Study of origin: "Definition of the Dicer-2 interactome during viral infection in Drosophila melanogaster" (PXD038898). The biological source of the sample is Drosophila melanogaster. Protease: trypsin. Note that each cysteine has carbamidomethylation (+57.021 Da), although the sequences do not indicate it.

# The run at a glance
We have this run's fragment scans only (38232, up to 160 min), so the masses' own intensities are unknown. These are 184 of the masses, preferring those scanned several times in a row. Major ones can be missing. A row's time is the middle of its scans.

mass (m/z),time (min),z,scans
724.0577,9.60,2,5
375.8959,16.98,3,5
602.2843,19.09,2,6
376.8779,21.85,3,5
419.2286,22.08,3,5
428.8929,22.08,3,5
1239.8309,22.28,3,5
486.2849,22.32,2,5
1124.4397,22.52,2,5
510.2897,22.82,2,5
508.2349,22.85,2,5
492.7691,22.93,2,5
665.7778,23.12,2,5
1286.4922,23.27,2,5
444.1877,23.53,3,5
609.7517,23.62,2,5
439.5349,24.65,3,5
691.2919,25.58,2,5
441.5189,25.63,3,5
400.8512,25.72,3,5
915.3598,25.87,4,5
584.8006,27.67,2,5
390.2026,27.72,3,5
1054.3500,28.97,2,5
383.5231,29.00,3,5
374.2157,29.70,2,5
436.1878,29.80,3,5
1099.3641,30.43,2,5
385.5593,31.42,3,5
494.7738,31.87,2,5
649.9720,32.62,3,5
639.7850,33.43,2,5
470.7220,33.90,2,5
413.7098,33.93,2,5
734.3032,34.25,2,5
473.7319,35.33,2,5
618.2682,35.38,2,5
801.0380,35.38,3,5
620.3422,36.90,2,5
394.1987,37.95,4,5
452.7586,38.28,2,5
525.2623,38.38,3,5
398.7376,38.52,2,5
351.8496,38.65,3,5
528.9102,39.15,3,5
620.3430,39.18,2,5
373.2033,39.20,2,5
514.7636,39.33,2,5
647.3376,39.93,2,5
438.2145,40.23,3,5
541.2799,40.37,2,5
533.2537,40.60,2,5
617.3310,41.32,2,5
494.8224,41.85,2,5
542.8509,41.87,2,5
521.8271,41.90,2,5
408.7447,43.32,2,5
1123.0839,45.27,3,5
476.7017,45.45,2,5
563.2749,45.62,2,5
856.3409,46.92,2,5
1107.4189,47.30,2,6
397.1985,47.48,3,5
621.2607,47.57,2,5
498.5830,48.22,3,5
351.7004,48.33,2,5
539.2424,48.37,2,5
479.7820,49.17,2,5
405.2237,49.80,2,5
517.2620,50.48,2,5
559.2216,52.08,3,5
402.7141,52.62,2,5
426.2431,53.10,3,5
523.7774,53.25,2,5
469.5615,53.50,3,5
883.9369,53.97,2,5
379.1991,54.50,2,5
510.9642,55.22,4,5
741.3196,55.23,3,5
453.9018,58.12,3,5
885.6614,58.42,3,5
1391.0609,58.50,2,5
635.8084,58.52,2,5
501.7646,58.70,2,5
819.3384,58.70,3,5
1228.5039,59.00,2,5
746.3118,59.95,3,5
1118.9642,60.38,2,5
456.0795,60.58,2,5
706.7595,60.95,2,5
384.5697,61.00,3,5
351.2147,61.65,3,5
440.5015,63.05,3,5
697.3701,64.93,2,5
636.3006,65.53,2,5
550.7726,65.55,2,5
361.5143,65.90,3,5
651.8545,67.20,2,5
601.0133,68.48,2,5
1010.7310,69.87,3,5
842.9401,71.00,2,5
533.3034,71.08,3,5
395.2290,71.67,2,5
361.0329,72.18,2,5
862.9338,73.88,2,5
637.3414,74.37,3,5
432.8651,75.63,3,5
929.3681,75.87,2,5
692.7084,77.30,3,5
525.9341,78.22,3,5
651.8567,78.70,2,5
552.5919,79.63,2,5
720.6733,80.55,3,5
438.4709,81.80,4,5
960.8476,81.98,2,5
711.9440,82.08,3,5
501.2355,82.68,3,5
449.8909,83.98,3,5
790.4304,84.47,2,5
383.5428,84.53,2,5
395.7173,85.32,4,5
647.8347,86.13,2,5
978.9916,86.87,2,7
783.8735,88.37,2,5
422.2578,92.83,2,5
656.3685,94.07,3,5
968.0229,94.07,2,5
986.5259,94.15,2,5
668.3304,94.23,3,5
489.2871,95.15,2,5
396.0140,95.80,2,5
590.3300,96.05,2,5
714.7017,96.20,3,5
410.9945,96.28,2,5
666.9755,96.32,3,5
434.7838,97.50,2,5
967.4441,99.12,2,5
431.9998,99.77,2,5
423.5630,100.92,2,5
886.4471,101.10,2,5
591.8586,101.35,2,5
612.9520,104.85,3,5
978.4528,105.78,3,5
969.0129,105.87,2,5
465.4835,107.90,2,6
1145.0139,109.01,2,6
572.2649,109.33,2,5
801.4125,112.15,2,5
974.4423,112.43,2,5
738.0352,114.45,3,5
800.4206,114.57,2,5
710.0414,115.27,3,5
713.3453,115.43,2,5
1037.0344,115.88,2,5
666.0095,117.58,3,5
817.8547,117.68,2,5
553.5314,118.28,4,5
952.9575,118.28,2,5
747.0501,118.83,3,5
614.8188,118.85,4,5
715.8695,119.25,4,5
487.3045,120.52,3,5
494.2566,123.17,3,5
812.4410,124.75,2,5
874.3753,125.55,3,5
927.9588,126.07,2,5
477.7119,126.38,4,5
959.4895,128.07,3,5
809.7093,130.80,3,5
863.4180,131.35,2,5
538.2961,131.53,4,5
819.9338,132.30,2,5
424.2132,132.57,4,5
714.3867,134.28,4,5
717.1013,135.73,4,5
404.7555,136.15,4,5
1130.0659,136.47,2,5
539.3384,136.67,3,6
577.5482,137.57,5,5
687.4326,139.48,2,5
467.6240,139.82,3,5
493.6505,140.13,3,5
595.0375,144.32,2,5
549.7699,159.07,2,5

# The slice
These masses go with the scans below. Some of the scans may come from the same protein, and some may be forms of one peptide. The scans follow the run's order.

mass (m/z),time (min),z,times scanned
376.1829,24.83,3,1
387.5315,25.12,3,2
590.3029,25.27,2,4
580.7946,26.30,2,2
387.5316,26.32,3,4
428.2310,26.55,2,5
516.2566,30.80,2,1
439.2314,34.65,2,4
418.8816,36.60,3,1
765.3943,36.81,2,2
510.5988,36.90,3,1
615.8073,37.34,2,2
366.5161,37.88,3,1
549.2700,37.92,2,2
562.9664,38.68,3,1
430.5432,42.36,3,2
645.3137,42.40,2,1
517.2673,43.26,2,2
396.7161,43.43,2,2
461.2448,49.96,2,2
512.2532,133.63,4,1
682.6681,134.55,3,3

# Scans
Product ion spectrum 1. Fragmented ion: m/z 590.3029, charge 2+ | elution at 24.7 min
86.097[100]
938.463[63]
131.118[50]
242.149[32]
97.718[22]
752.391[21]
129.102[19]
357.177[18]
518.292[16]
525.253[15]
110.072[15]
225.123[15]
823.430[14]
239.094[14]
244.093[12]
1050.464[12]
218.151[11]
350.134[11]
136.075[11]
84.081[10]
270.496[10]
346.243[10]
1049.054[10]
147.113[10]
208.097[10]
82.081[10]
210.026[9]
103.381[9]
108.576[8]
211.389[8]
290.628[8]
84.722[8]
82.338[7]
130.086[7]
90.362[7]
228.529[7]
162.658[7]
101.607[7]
Call: LQDAYAGDKAK
Match confidence: very high, 99%
Assignments:
- 86.097: immonium L/I
- 938.463: y9
- 242.149: b2
- 752.391: y7
- 129.102: y1-H2O
- 357.177: b3
- 518.292: y5
- 525.253: y10-NH3^2+
- 225.123: b2-NH3
- 823.430: y8
- 244.093: int QD
- 218.151: y2
- 350.134: int DAY
- 136.075: immonium Y
- 84.081: immonium K-NH3
- 346.243: y3
- 147.113: y1
- 130.086: y1-NH3

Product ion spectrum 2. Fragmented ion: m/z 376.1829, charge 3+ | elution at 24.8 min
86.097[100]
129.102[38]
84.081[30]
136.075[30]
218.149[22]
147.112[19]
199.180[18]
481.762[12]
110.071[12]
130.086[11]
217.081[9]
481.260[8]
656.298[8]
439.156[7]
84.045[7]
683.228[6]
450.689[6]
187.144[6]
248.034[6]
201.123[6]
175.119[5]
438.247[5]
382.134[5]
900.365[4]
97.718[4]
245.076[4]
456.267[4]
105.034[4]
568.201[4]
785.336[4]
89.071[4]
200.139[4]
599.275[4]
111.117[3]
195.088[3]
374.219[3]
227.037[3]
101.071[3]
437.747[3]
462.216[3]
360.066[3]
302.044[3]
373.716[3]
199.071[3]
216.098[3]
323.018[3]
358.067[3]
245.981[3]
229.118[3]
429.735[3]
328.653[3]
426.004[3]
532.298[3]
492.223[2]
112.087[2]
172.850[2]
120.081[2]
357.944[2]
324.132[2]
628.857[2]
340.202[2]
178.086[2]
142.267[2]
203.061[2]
Call: LIDEGHEDAK
Match confidence: very high, 99%
Assignments:
- 86.097: immonium L/I
- 129.102: y1-H2O
- 84.081: immonium K-NH3
- 218.149: y2
- 147.112: y1
- 199.180: a2
- 110.071: immonium H
- 130.086: y1-NH3
- 217.081: int DE-CO
- 656.298: y6
- 439.156: int DEGH
- 84.045: immonium E-H2O
- 450.689: y8^2+
- 201.123: y2-NH3
- 382.134: int HED
- 900.365: y8
- 245.076: int DE
- 785.336: y7
- 200.139: y2-H2O
- 599.275: y5
- 195.088: int GH
- 462.216: y4
- 229.118: int ID
- 328.653: y6^2+

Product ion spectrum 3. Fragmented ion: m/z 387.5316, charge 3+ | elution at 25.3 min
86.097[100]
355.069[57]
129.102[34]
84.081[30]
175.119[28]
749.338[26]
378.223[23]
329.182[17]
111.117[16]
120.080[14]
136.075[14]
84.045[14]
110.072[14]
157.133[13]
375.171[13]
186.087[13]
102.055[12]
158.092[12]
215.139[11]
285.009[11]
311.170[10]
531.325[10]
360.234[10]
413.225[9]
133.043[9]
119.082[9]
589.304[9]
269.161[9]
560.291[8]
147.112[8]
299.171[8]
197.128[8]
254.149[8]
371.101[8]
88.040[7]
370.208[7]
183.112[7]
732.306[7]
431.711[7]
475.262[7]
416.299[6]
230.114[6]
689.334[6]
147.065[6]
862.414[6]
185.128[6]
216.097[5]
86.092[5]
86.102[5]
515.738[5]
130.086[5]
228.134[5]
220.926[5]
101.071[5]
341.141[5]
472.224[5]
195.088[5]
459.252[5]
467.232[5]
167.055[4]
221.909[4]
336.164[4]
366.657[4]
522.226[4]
Call: INAICNN(deam)GRK
Match confidence: very high, 98%
Assignments:
- 86.097: immonium L/I
- 129.102: y1-H2O
- 84.081: immonium K-NH3
- 749.338: y6
- 375.171: y6^2+
- 360.234: y3
- 133.043: immonium C(cam)
- 589.304: y5
- 147.112: y1
- 299.171: b3
- 732.306: y6-NH3
- 431.711: y7^2+
- 475.262: y4
- 862.414: y7
- 515.738: y9-NH3^2+
- 130.086: y1-NH3
- 228.134: b2
- 467.232: y8^2+
- 366.657: y6-NH3^2+

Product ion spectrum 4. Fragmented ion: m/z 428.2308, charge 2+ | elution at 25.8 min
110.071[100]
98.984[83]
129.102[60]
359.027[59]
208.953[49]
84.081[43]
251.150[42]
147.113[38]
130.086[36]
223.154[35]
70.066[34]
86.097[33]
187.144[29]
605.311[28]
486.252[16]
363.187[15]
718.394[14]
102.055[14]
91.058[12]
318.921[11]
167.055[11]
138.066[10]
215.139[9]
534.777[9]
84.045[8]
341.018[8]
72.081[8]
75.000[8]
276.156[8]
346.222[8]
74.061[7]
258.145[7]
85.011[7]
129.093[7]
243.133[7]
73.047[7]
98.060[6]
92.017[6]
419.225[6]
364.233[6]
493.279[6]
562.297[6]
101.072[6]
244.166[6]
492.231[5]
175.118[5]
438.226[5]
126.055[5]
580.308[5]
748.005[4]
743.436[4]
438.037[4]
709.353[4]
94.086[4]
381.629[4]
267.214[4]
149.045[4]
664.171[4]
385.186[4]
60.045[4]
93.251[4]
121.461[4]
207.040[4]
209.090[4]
Call: HLLESEK
Match confidence: very high, 99%
Assignments:
- 110.071: immonium H
- 129.102: y1-H2O
- 84.081: immonium K-NH3
- 251.150: b2
- 147.113: y1
- 130.086: y1-NH3
- 223.154: a2
- 86.097: immonium L/I
- 605.311: y5
- 363.187: y3
- 718.394: y6
- 102.055: immonium E
- 84.045: immonium E-H2O
- 276.156: y2
- 346.222: b3-H2O
- 258.145: y2-H2O
- 419.225: prec-H2O^2+
- 364.233: b3
- 493.279: b4
- 562.297: b5-H2O
- 492.231: y4
- 580.308: b5
- 709.353: b6
- 60.045: immonium S

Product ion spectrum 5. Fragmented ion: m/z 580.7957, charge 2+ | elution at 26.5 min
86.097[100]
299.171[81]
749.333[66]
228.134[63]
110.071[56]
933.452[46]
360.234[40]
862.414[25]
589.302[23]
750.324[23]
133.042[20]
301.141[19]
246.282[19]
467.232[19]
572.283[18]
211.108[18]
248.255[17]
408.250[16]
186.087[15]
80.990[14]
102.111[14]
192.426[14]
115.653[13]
The same neutral mass as scan 3, at another charge. The peaks in common include scan 3's b2, b3, y3, y5, y6, y7 and y8^2+.
Call: INAICNN(deam)GRK
Match confidence: very high, 99%
Assignments:
- 86.097: immonium L/I
- 299.171: b3
- 749.333: y6
- 228.134: b2
- 933.452: y8
- 360.234: y3
- 862.414: y7
- 589.302: y5
- 133.042: immonium C(cam)
- 467.232: y8^2+
- 572.283: b5
- 211.108: b2-NH3
- 186.087: int NA

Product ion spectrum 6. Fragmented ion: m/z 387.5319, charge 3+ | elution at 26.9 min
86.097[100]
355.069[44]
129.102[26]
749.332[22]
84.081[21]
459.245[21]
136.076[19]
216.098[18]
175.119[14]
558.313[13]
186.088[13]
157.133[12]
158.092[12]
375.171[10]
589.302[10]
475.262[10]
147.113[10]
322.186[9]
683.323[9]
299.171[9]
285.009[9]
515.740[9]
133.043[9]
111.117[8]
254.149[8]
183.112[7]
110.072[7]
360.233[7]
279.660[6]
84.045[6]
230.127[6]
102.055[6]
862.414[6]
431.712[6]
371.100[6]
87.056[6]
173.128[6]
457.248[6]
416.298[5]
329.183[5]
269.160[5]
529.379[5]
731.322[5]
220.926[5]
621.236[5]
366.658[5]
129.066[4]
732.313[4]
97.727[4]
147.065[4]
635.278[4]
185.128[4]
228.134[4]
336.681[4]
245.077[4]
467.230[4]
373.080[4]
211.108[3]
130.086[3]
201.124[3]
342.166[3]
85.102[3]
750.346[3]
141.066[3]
Same precursor as scan 3, but 2 min later. The peaks in common include scan 3's y3, y4, y5, y6, y6^2+, y7, y7^2+ and y8^2+.
Call: INAICNN(deam)GRK
Match confidence: high, 95%
Assignments:
- 86.097: immonium L/I
- 129.102: y1-H2O
- 749.332: y6
- 84.081: immonium K-NH3
- 375.171: y6^2+
- 589.302: y5
- 475.262: y4
- 147.113: y1
- 299.171: b3
- 515.740: y9-NH3^2+
- 133.043: immonium C(cam)
- 360.233: y3
- 862.414: y7
- 431.712: y7^2+
- 87.056: immonium N
- 457.248: y4-H2O
- 366.658: y6-NH3^2+
- 732.313: y6-NH3
- 228.134: b2
- 467.230: y8^2+
- 211.108: b2-NH3
- 130.086: y1-NH3

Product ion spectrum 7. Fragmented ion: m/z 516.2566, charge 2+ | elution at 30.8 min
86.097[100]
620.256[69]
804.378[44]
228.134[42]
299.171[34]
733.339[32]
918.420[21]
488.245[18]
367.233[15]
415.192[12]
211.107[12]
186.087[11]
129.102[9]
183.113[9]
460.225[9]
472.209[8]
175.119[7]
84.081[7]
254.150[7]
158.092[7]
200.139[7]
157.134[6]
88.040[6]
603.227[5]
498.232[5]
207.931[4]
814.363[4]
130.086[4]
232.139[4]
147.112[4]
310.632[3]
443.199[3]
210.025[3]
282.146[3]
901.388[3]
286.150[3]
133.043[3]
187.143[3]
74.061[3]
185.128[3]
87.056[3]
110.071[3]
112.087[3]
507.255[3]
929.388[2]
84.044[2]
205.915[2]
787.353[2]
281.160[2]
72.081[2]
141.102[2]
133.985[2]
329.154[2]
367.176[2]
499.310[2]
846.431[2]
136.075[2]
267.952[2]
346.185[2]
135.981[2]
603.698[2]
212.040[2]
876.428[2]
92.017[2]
Against scan 3, the neutral mass is about 129.07 Da lighter. The peaks in common include scan 3's b2 and b3. Moved by the same mass, divided by the ion's charge: scan 3's y4 to 346.185 (y3 here), y5 to 460.225 (y4 here), y6 to 620.256 (y5 here), y6^2+ to 310.632 (y5^2+ here), y7 to 733.339 (y6 here).
Call: INAICNNGR
Match confidence: very high, 99%
Assignments:
- 86.097: immonium L/I
- 620.256: y5
- 804.378: y7
- 228.134: b2
- 299.171: b3
- 733.339: y6
- 918.420: y8
- 211.107: b2-NH3
- 186.087: int NA
- 460.225: y4
- 175.119: y1
- 158.092: y1-NH3
- 200.139: a2
- 157.134: int AI-CO
- 603.227: y5-NH3
- 232.139: y2
- 310.632: y5^2+
- 443.199: y4-NH3
- 282.146: b3-NH3
- 901.388: y8-NH3
- 133.043: immonium C(cam)
- 185.128: int AI
- 87.056: immonium N
- 112.087: immonium R-NH3
- 507.255: prec-H2O^2+
- 787.353: y7-NH3
- 281.160: b3-H2O
- 329.154: y3-NH3
- 367.176: y6^2+
- 346.185: y3

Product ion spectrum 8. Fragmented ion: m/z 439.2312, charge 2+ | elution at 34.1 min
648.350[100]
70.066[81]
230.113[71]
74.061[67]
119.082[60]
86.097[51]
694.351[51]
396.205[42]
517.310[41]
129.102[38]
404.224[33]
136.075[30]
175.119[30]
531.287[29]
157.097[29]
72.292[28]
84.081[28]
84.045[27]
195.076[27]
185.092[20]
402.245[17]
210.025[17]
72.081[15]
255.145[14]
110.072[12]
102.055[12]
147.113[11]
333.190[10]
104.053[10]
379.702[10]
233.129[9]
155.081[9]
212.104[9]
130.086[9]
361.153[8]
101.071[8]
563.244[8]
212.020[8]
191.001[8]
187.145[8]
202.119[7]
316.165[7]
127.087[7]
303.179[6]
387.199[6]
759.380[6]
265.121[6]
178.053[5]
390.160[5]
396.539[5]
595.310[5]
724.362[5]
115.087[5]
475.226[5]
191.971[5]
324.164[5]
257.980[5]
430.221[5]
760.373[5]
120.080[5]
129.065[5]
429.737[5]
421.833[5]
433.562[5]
Call: TQMLAASR
Match confidence: very high, 99%
Assignments:
- 648.350: y6
- 230.113: b2
- 74.061: a1
- 86.097: immonium L/I
- 517.310: y5
- 404.224: y4
- 175.119: y1
- 84.045: immonium Q-NH3
- 333.190: y3
- 104.053: immonium M
- 379.702: y7-H2O^2+
- 212.104: b2-H2O
- 361.153: b3
- 101.071: immonium Q
- 202.119: a2
- 316.165: y3-NH3
- 387.199: y4-NH3
- 759.380: y7-NH3
- 430.221: prec-H2O^2+

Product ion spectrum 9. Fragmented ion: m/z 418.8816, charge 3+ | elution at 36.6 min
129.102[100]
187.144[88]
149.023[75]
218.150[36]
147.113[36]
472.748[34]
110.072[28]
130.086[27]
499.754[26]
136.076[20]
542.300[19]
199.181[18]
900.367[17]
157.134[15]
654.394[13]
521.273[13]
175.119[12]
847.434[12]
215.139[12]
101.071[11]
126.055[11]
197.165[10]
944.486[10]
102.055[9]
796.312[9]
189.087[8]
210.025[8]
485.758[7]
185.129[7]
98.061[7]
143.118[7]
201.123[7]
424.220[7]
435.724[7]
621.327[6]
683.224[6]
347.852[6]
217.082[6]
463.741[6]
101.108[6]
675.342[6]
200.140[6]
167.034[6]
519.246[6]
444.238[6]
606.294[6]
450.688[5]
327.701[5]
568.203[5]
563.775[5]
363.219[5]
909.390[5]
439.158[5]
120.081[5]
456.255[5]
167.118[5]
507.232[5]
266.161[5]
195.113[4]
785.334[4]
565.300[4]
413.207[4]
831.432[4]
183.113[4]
Against scan 2, this peptide measures about 128.10 Da heavier. Recurring here: that scan's y1, y2, y7, y8 and y8^2+.
Call: KLIDEGHEDAK
Match confidence: very high, 99%
Assignments:
- 129.102: y1-H2O
- 218.150: y2
- 147.113: y1
- 110.072: immonium H
- 130.086: y1-NH3
- 900.367: y8
- 102.055: immonium E
- 201.123: y2-NH3
- 101.108: a1
- 200.140: y2-H2O
- 519.246: b9^2+
- 450.688: y8^2+
- 563.775: y10^2+
- 439.158: int DEGH
- 507.232: y9^2+
- 785.334: y7
- 413.207: prec-NH3^3+

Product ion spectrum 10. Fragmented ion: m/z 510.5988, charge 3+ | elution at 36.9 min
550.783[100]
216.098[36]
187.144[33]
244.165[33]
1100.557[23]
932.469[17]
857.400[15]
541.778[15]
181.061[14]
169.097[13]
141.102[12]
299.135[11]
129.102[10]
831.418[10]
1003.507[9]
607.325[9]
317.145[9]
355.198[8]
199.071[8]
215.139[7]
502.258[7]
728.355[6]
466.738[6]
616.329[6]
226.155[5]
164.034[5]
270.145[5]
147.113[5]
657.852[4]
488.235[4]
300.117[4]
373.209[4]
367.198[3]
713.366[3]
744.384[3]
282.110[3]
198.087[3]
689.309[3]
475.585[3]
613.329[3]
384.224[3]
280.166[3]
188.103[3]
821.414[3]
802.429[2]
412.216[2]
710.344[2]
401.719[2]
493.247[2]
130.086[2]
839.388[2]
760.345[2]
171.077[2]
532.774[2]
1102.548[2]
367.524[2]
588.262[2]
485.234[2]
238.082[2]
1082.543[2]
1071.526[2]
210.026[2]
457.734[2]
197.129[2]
Call: SQTLPATSQKDEPK
Match confidence: very high, 99%
Assignments:
- 550.783: y10^2+
- 216.098: b2
- 187.144: int TL-CO
- 244.165: y2
- 1100.557: y10
- 932.469: y8
- 541.778: y10-H2O^2+
- 169.097: int PA
- 141.102: int PA-CO
- 299.135: b3-H2O
- 129.102: y1-H2O
- 831.418: y7
- 1003.507: y9
- 607.325: y11^2+
- 317.145: b3
- 355.198: y3-H2O
- 199.071: b2-NH3
- 215.139: int TL
- 502.258: y9^2+
- 466.738: y8^2+
- 616.329: y5
- 226.155: y2-H2O
- 270.145: int PAT
- 147.113: y1
- 657.852: y12^2+
- 488.235: y4
- 300.117: b3-NH3
- 373.209: y3
- 713.366: y13-NH3^2+
- 744.384: y6
- 198.087: b2-H2O
- 613.329: int PATSQK
- 188.103: a2
- 412.216: b4-H2O
- 493.247: y9-H2O^2+
- 130.086: y1-NH3
- 485.234: int PATSQ
- 1082.543: y10-H2O
- 457.734: y8-H2O^2+
- 197.129: int TL-H2O

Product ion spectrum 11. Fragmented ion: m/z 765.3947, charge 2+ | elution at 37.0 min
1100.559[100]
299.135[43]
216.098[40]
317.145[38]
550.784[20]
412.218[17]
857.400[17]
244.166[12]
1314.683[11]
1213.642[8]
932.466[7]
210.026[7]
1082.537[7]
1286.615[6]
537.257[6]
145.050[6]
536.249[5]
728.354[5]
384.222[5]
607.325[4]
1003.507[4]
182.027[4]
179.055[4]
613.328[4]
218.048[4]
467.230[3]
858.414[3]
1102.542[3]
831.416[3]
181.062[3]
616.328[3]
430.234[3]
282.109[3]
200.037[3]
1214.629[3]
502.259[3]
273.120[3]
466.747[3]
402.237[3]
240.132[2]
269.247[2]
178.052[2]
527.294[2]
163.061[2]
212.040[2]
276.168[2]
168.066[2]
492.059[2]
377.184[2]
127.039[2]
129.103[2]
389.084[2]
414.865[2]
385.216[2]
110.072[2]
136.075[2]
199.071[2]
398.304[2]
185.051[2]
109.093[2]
The same neutral mass as scan 10, at another charge and at about the same time. The peaks in common include scan 10's y7, y8, y8^2+, y9, y9^2+, y10, y10^2+ and y11^2+.
Call: SQTLPATSQKDEPK
Match confidence: very high, 99%
Assignments:
- 1100.559: y10
- 299.135: b3-H2O
- 216.098: b2
- 317.145: b3
- 550.784: y10^2+
- 412.218: b4-H2O
- 244.166: y2
- 1314.683: y12
- 1213.642: y11
- 932.466: y8
- 1082.537: y10-H2O
- 1286.615: b12
- 607.325: y11^2+
- 1003.507: y9
- 613.328: int PATSQK
- 831.416: y7
- 616.328: y5
- 430.234: b4
- 502.259: y9^2+
- 466.747: y8^2+
- 402.237: a4
- 129.103: y1-H2O
- 199.071: b2-NH3

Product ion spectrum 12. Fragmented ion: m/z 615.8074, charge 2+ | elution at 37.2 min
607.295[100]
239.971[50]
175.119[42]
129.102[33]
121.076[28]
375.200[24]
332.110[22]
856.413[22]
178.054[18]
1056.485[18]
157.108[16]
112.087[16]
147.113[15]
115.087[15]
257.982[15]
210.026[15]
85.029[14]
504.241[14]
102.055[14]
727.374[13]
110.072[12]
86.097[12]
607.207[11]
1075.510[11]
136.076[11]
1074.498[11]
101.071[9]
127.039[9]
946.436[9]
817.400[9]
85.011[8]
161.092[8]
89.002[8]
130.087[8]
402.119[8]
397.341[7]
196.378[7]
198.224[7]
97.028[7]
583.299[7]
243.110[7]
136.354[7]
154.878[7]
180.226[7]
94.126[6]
Call: RQELAEEAER
Match confidence: very high, 99%
Assignments:
- 607.295: prec-NH3^2+
- 175.119: y1
- 375.200: y3
- 856.413: b7
- 1056.485: b9
- 157.108: y1-H2O
- 112.087: immonium R-NH3
- 504.241: y4
- 102.055: immonium E
- 727.374: b6
- 86.097: immonium L/I
- 1075.510: y9 isotope
- 1074.498: y9
- 101.071: immonium Q
- 946.436: y8
- 817.400: y7

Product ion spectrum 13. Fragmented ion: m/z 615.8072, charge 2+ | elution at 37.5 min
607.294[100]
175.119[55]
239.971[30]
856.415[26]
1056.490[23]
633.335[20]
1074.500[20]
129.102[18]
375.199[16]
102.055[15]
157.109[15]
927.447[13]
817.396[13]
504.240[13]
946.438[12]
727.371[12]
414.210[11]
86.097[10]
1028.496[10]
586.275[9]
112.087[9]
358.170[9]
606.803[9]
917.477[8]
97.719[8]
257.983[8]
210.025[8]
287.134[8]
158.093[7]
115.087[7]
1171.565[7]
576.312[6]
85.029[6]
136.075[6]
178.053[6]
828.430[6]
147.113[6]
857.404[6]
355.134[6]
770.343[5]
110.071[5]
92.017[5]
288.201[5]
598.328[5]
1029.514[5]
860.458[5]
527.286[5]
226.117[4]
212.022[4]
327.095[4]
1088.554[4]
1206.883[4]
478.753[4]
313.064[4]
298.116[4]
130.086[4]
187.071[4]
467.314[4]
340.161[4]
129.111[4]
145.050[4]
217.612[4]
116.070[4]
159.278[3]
Same precursor as scan 12 and at about the same time. The peaks in common include that scan's b7, b9, y1, y3, y4, y7, y8 and y9.
Call: RQELAEEAER
Match confidence: very high, 99%
Assignments:
- 607.294: prec-NH3^2+
- 175.119: y1
- 856.415: b7
- 1056.490: b9
- 1074.500: y9
- 375.199: y3
- 102.055: immonium E
- 157.109: y1-H2O
- 927.447: b8
- 817.396: y7
- 504.240: y4
- 946.438: y8
- 727.371: b6
- 414.210: b3
- 86.097: immonium L/I
- 1028.496: a9
- 112.087: immonium R-NH3
- 358.170: y3-NH3
- 606.803: prec-H2O^2+
- 287.134: y2-NH3
- 158.093: y1-NH3
- 598.328: b5
- 527.286: b4
- 129.111: a1

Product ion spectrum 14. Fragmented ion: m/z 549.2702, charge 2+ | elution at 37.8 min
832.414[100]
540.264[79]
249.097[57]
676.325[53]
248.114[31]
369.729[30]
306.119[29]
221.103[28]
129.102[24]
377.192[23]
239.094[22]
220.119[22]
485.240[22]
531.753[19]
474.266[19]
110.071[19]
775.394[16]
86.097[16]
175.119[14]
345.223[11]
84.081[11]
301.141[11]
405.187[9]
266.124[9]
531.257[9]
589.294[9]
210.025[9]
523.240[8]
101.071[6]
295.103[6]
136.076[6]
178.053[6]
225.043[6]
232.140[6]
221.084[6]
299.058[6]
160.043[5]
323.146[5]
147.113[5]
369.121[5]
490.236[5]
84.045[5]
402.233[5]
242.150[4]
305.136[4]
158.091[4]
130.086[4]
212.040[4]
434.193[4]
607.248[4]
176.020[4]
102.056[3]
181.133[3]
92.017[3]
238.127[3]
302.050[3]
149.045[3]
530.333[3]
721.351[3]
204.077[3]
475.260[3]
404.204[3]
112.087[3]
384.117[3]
Call: QHGVSDELGR
Match confidence: very high, 99%
Assignments:
- 832.414: y8
- 540.264: prec-H2O^2+
- 249.097: b2-NH3
- 676.325: y6
- 248.114: b2-H2O
- 306.119: b3-NH3
- 485.240: y9^2+
- 474.266: y4
- 110.071: immonium H
- 775.394: y7
- 86.097: immonium L/I
- 175.119: y1
- 345.223: y3
- 405.187: b4-NH3
- 266.124: b2
- 589.294: y5
- 101.071: a1
- 232.140: y2
- 323.146: b3
- 84.045: immonium E-H2O
- 305.136: b3-H2O
- 158.091: y1-NH3
- 607.248: b6-NH3
- 102.056: immonium E
- 238.127: a2
- 404.204: b4-H2O
- 112.087: immonium R-NH3

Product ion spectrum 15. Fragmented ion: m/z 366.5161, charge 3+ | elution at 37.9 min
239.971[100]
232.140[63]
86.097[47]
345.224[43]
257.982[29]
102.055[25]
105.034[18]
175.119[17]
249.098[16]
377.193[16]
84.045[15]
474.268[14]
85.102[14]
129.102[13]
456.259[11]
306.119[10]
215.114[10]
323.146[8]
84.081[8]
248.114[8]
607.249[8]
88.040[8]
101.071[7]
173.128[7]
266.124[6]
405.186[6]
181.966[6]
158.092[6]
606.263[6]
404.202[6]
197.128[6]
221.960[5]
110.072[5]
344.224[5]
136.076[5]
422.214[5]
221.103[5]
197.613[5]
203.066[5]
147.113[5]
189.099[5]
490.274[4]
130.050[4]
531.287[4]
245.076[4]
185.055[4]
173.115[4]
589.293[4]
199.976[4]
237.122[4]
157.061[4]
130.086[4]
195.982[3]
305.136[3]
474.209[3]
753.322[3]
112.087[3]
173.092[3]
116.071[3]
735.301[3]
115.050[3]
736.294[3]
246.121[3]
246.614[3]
Same neutral mass as scan 14, in a different charge state and at about the same time. Recurring here: that scan's b2, b3, y1, y2, y3, y4 and y5.
Call: QHGVSDELGR
Match confidence: very high, 99%
Assignments:
- 232.140: y2
- 86.097: immonium L/I
- 345.224: y3
- 102.055: immonium E
- 175.119: y1
- 249.098: b2-NH3
- 84.045: immonium E-H2O
- 474.268: y4
- 456.259: y4-H2O
- 306.119: b3-NH3
- 215.114: y2-NH3
- 323.146: b3
- 248.114: b2-H2O
- 607.249: b6-NH3
- 88.040: immonium D
- 101.071: a1
- 266.124: b2
- 405.186: b4-NH3
- 158.092: y1-NH3
- 606.263: b6-H2O
- 404.202: b4-H2O
- 110.072: immonium H
- 422.214: b4
- 203.066: int SD
- 245.076: int DE
- 185.055: int SD-H2O
- 173.115: y3^2+
- 589.293: y5
- 305.136: b3-H2O
- 753.322: b7
- 112.087: immonium R-NH3
- 735.301: b7-H2O
- 736.294: b7-NH3
- 246.121: b5-H2O^2+
- 246.614: b5-NH3^2+

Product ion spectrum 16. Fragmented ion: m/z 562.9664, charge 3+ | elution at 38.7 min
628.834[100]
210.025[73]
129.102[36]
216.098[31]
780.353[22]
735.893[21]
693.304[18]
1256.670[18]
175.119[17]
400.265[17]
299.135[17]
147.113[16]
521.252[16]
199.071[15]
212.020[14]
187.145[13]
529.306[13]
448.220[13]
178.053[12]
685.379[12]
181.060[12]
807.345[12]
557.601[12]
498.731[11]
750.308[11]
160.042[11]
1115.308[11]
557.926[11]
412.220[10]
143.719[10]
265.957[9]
Call: SQTLPATSQKDEPKR via the M+1 peak
Match confidence: high, 90%
Assignments:
- 628.834: y11^2+
- 216.098: b2
- 735.893: y13^2+
- 1256.670: y11
- 175.119: y1
- 400.265: y3
- 299.135: b3-H2O
- 199.071: b2-NH3
- 529.306: y4
- 685.379: y12^2+
- 412.220: b4-H2O

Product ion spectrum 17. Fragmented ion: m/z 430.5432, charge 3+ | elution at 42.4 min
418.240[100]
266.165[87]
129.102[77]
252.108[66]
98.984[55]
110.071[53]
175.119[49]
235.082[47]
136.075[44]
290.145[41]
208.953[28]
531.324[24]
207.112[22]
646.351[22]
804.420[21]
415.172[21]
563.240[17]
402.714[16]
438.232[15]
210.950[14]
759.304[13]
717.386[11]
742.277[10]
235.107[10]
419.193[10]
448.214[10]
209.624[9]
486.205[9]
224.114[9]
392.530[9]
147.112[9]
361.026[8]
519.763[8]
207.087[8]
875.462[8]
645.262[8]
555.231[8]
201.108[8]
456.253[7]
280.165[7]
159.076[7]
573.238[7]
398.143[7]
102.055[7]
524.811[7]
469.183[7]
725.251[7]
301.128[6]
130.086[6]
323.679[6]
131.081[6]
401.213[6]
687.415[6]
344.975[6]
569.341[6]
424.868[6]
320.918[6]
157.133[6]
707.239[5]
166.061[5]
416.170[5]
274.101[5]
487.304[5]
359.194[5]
Call: NHYASADIKDR
Match confidence: high, 90%
Assignments:
- 418.240: y3
- 266.165: y4^2+
- 252.108: b2
- 110.071: immonium H
- 175.119: y1
- 235.082: b2-NH3
- 136.075: immonium Y
- 290.145: y2
- 531.324: y4
- 207.112: int YA-CO
- 646.351: y5
- 804.420: y7
- 415.172: b3
- 402.714: y7^2+
- 438.232: y8^2+
- 759.304: b7
- 717.386: y6
- 742.277: b7-NH3
- 235.107: int YA
- 209.624: y3^2+
- 486.205: b4
- 224.114: a2
- 392.530: y10^3+
- 519.763: y9^2+
- 875.462: y8
- 555.231: b5-H2O
- 201.108: y3-NH3^2+
- 159.076: int AS
- 573.238: b5
- 398.143: b3-NH3
- 469.183: b4-NH3
- 301.128: int HY
- 323.679: y5^2+
- 131.081: int AS-CO
- 401.213: y3-NH3
- 424.868: prec-NH3^3+
- 274.101: int SAD
- 359.194: y6^2+

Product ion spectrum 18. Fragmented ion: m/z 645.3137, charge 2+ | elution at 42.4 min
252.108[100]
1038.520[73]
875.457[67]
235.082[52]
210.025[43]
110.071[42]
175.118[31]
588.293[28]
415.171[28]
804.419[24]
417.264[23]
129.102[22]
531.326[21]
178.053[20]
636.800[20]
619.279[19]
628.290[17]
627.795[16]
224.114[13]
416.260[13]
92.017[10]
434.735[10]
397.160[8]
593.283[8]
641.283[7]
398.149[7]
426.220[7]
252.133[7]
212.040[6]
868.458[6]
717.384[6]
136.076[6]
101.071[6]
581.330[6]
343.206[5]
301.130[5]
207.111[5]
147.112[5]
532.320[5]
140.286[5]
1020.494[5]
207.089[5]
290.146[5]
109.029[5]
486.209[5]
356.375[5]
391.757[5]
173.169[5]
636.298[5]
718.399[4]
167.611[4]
The same neutral mass as scan 17, at another charge and at about the same time. The peaks in common include scan 17's b3, b4, y1, y2, y4, y6, y7 and y8.
Call: NHYASADIKDR
Match confidence: very high, 99%
Assignments:
- 252.108: b2
- 1038.520: y9
- 875.457: y8
- 235.082: b2-NH3
- 110.071: immonium H
- 175.118: y1
- 588.293: y10^2+
- 415.171: b3
- 804.419: y7
- 531.326: y4
- 636.800: prec-NH3^2+
- 224.114: a2
- 397.160: b3-H2O
- 398.149: b3-NH3
- 717.384: y6
- 136.076: immonium Y
- 301.130: int HY
- 290.146: y2
- 486.209: b4

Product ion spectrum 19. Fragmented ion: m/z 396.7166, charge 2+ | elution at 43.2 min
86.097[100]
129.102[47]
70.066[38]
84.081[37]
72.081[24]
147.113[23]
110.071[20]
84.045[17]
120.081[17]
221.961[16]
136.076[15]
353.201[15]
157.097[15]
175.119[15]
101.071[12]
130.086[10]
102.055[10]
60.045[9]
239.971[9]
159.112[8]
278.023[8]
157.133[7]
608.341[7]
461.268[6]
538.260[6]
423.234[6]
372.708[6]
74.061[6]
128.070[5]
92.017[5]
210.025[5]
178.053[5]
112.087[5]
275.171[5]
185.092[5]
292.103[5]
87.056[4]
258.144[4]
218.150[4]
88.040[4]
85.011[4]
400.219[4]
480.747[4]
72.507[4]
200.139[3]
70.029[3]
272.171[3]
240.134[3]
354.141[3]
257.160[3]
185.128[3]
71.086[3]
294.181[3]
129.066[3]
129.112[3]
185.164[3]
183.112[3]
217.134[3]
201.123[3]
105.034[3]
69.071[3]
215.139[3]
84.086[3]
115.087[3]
Call: SPFSVQK
Match confidence: very high, 98%
Assignments:
- 129.102: y1-H2O
- 70.066: immonium P
- 84.081: immonium K-NH3
- 72.081: immonium V
- 147.113: y1
- 84.045: immonium Q-NH3
- 120.081: immonium F
- 353.201: y6^2+
- 157.097: a2
- 101.071: immonium Q
- 130.086: y1-NH3
- 60.045: a1
- 608.341: y5
- 461.268: y4
- 275.171: y2
- 185.092: b2
- 258.144: y2-NH3
- 257.160: y2-H2O

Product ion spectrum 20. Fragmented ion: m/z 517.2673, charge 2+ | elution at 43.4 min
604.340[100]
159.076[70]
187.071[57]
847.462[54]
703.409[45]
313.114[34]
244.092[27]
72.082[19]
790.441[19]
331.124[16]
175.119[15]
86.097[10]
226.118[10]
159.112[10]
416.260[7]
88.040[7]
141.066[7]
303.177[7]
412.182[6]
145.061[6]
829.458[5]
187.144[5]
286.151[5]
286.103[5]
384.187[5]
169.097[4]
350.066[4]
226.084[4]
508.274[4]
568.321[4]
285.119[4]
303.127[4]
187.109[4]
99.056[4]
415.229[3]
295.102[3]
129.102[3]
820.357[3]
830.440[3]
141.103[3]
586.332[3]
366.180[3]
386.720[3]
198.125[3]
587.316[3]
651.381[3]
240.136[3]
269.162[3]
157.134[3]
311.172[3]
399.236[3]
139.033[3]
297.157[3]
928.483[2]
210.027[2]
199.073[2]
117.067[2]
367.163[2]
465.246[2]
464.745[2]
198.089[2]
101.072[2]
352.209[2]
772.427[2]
Call: DAGSVSTLQR
Match confidence: very high, 99%
Assignments:
- 604.340: y5
- 159.076: a2
- 187.071: b2
- 847.462: y8
- 703.409: y6
- 313.114: b4-H2O
- 244.092: b3
- 72.082: immonium V
- 790.441: y7
- 331.124: b4
- 175.119: y1
- 86.097: immonium L/I
- 159.112: int SV-CO
- 416.260: y3
- 88.040: a1
- 303.177: y2
- 412.182: b5-H2O
- 145.061: int GS
- 829.458: y8-H2O
- 286.151: y2-NH3
- 169.097: int SV-H2O
- 226.084: b3-H2O
- 303.127: a4
- 187.109: int SV
- 415.229: y8-H2O^2+
- 830.440: y8-NH3
- 586.332: y5-H2O
- 386.720: y7-H2O^2+
- 587.316: y5-NH3
- 399.236: y3-NH3
- 117.067: int GS-CO
- 101.072: immonium Q
- 352.209: y6^2+
- 772.427: y7-H2O

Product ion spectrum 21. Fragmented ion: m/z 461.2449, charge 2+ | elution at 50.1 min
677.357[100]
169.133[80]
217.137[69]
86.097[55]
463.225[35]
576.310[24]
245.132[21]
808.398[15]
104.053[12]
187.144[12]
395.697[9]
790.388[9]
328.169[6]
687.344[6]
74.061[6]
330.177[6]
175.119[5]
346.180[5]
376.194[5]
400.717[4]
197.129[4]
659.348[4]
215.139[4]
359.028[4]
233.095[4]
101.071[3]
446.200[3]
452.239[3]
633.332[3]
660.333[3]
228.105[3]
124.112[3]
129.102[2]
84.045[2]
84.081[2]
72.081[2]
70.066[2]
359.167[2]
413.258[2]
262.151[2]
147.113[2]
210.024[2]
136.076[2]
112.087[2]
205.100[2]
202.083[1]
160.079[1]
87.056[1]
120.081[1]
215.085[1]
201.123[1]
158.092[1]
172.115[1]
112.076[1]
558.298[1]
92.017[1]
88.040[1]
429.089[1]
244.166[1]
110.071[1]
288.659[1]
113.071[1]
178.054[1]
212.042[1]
Call: LMTLSNSR
Match confidence: very high, 99%
Assignments:
- 677.357: y6
- 217.137: a2
- 86.097: immonium L/I
- 463.225: y4
- 576.310: y5
- 245.132: b2
- 808.398: y7
- 104.053: immonium M
- 187.144: int TL-CO
- 395.697: y7-H2O^2+
- 790.388: y7-H2O
- 328.169: b3-H2O
- 74.061: immonium T
- 330.177: y6-H2O^2+
- 175.119: y1
- 346.180: b3
- 376.194: y3
- 197.129: int TL-H2O
- 659.348: y6-H2O
- 215.139: int TL
- 233.095: int MT
- 446.200: y4-NH3
- 452.239: prec-H2O^2+
- 660.333: b6
- 359.167: y3-NH3
- 262.151: y2
- 112.087: immonium R-NH3
- 205.100: int MT-CO
- 202.083: int SN
- 87.056: immonium N
- 215.085: int MT-H2O
- 201.123: int LS
- 158.092: y1-NH3
- 558.298: y5-H2O
- 288.659: y5^2+

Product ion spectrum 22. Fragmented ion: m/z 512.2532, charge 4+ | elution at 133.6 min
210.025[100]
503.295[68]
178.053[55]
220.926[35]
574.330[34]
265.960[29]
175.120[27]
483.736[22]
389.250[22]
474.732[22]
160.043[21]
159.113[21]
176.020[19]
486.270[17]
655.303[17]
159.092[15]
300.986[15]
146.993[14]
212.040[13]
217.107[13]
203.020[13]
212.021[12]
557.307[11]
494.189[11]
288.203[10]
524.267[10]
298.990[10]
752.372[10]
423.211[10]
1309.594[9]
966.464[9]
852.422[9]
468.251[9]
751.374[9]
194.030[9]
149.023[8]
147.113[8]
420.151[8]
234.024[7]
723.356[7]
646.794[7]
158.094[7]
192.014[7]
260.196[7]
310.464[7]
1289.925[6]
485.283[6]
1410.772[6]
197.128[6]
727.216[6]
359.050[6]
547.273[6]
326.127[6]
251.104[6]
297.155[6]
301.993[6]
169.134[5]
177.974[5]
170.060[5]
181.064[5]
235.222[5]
Call: KHENLEQSVEDYANTIR
Match confidence: very high, 99%
Assignments:
- 503.295: y4
- 574.330: y5
- 175.120: y1
- 483.736: b8^2+
- 389.250: y3
- 474.732: b8-H2O^2+
- 486.270: y4-NH3
- 655.303: b11^2+
- 557.307: y5-NH3
- 288.203: y2
- 524.267: b9-H2O^2+
- 1309.594: b11
- 966.464: b8
- 852.422: y7
- 751.374: b6
- 646.794: b11-NH3^2+
- 158.094: y1-NH3
- 485.283: y4-H2O

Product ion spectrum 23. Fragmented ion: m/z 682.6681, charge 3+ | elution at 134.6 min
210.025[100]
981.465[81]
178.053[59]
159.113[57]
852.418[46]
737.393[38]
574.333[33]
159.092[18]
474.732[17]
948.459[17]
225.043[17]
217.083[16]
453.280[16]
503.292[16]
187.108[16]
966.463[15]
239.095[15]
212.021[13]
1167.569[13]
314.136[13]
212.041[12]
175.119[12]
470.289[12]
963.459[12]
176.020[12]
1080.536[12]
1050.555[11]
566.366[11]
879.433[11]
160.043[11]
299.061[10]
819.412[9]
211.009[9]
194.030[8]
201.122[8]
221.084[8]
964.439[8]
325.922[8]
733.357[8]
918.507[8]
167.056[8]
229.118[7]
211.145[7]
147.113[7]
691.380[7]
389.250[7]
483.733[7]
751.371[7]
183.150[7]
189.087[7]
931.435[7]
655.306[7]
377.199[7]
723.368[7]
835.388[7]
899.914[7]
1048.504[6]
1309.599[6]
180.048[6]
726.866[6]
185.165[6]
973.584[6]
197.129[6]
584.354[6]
Same neutral mass as scan 22, at another charge. Shared peaks include that scan's b8^2+, b11, b11^2+, y1, y3, y4, y5 and y7.
Call: KHENLEQSVEDYANTIR
Match confidence: very high, 99%
Assignments:
- 981.465: y8
- 159.113: int SV-CO
- 852.418: y7
- 737.393: y6
- 574.333: y5
- 474.732: b8-H2O^2+
- 948.459: b8-H2O
- 503.292: y4
- 187.108: int SV
- 966.463: b8
- 1167.569: y10
- 175.119: y1
- 963.459: y8-H2O
- 1080.536: y9
- 879.433: b7
- 201.122: int VE-CO
- 964.439: y8-NH3
- 733.357: b6-H2O
- 229.118: int VE
- 389.250: y3
- 483.733: b8^2+
- 751.371: b6
- 655.306: b11^2+
- 377.199: b3-H2O
- 835.388: y7-NH3
- 1048.504: b9-NH3
- 1309.599: b11

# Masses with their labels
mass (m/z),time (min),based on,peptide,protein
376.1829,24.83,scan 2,LIDEGHEDAK,beta-Spec
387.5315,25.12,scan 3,INAICNN(deam)GRK,beta-Spec
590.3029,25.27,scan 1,LQDAYAGDKAK,beta-Spec
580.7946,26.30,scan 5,INAICNN(deam)GRK,beta-Spec
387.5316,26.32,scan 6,INAICNN(deam)GRK,beta-Spec
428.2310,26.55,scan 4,HLLESEK,beta-Spec
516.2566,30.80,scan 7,INAICNNGR,beta-Spec
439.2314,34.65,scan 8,TQMLAASR,beta-Spec
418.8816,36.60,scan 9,KLIDEGHEDAK,beta-Spec
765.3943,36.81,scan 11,SQTLPATSQKDEPK,beta-Spec
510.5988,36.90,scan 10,SQTLPATSQKDEPK,beta-Spec
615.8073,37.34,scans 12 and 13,RQELAEEAER,beta-Spec
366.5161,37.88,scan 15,QHGVSDELGR,beta-Spec
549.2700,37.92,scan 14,QHGVSDELGR,beta-Spec
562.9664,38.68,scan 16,SQTLPATSQKDEPKR via the M+1 peak,beta-Spec
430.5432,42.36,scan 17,NHYASADIKDR,beta-Spec
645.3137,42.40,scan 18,NHYASADIKDR,beta-Spec
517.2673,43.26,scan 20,DAGSVSTLQR,beta-Spec
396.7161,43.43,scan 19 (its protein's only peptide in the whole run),SPFSVQK,Prm (rests on one peptide)
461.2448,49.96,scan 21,LMTLSNSR,beta-Spec
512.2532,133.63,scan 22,KHENLEQSVEDYANTIR,beta-Spec
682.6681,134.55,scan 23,KHENLEQSVEDYANTIR,beta-Spec

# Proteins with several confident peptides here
- Scans 1, 2, 3, 4, 5, 6, 7, 8, 9, 10, 11, 12, 13, 14, 15, 16, 17, 18, 20, 21, 22 and 23: 15 peptides of Spectrin beta chain (beta-Spec, Q00963). These scans cover residues 1543-1562, 1588-1594, 1634-1650, 1799-1806, 1826-1845, 1871-1881, 1982-2000, 2091-2100 and 2268-2282 of its 2291 residues.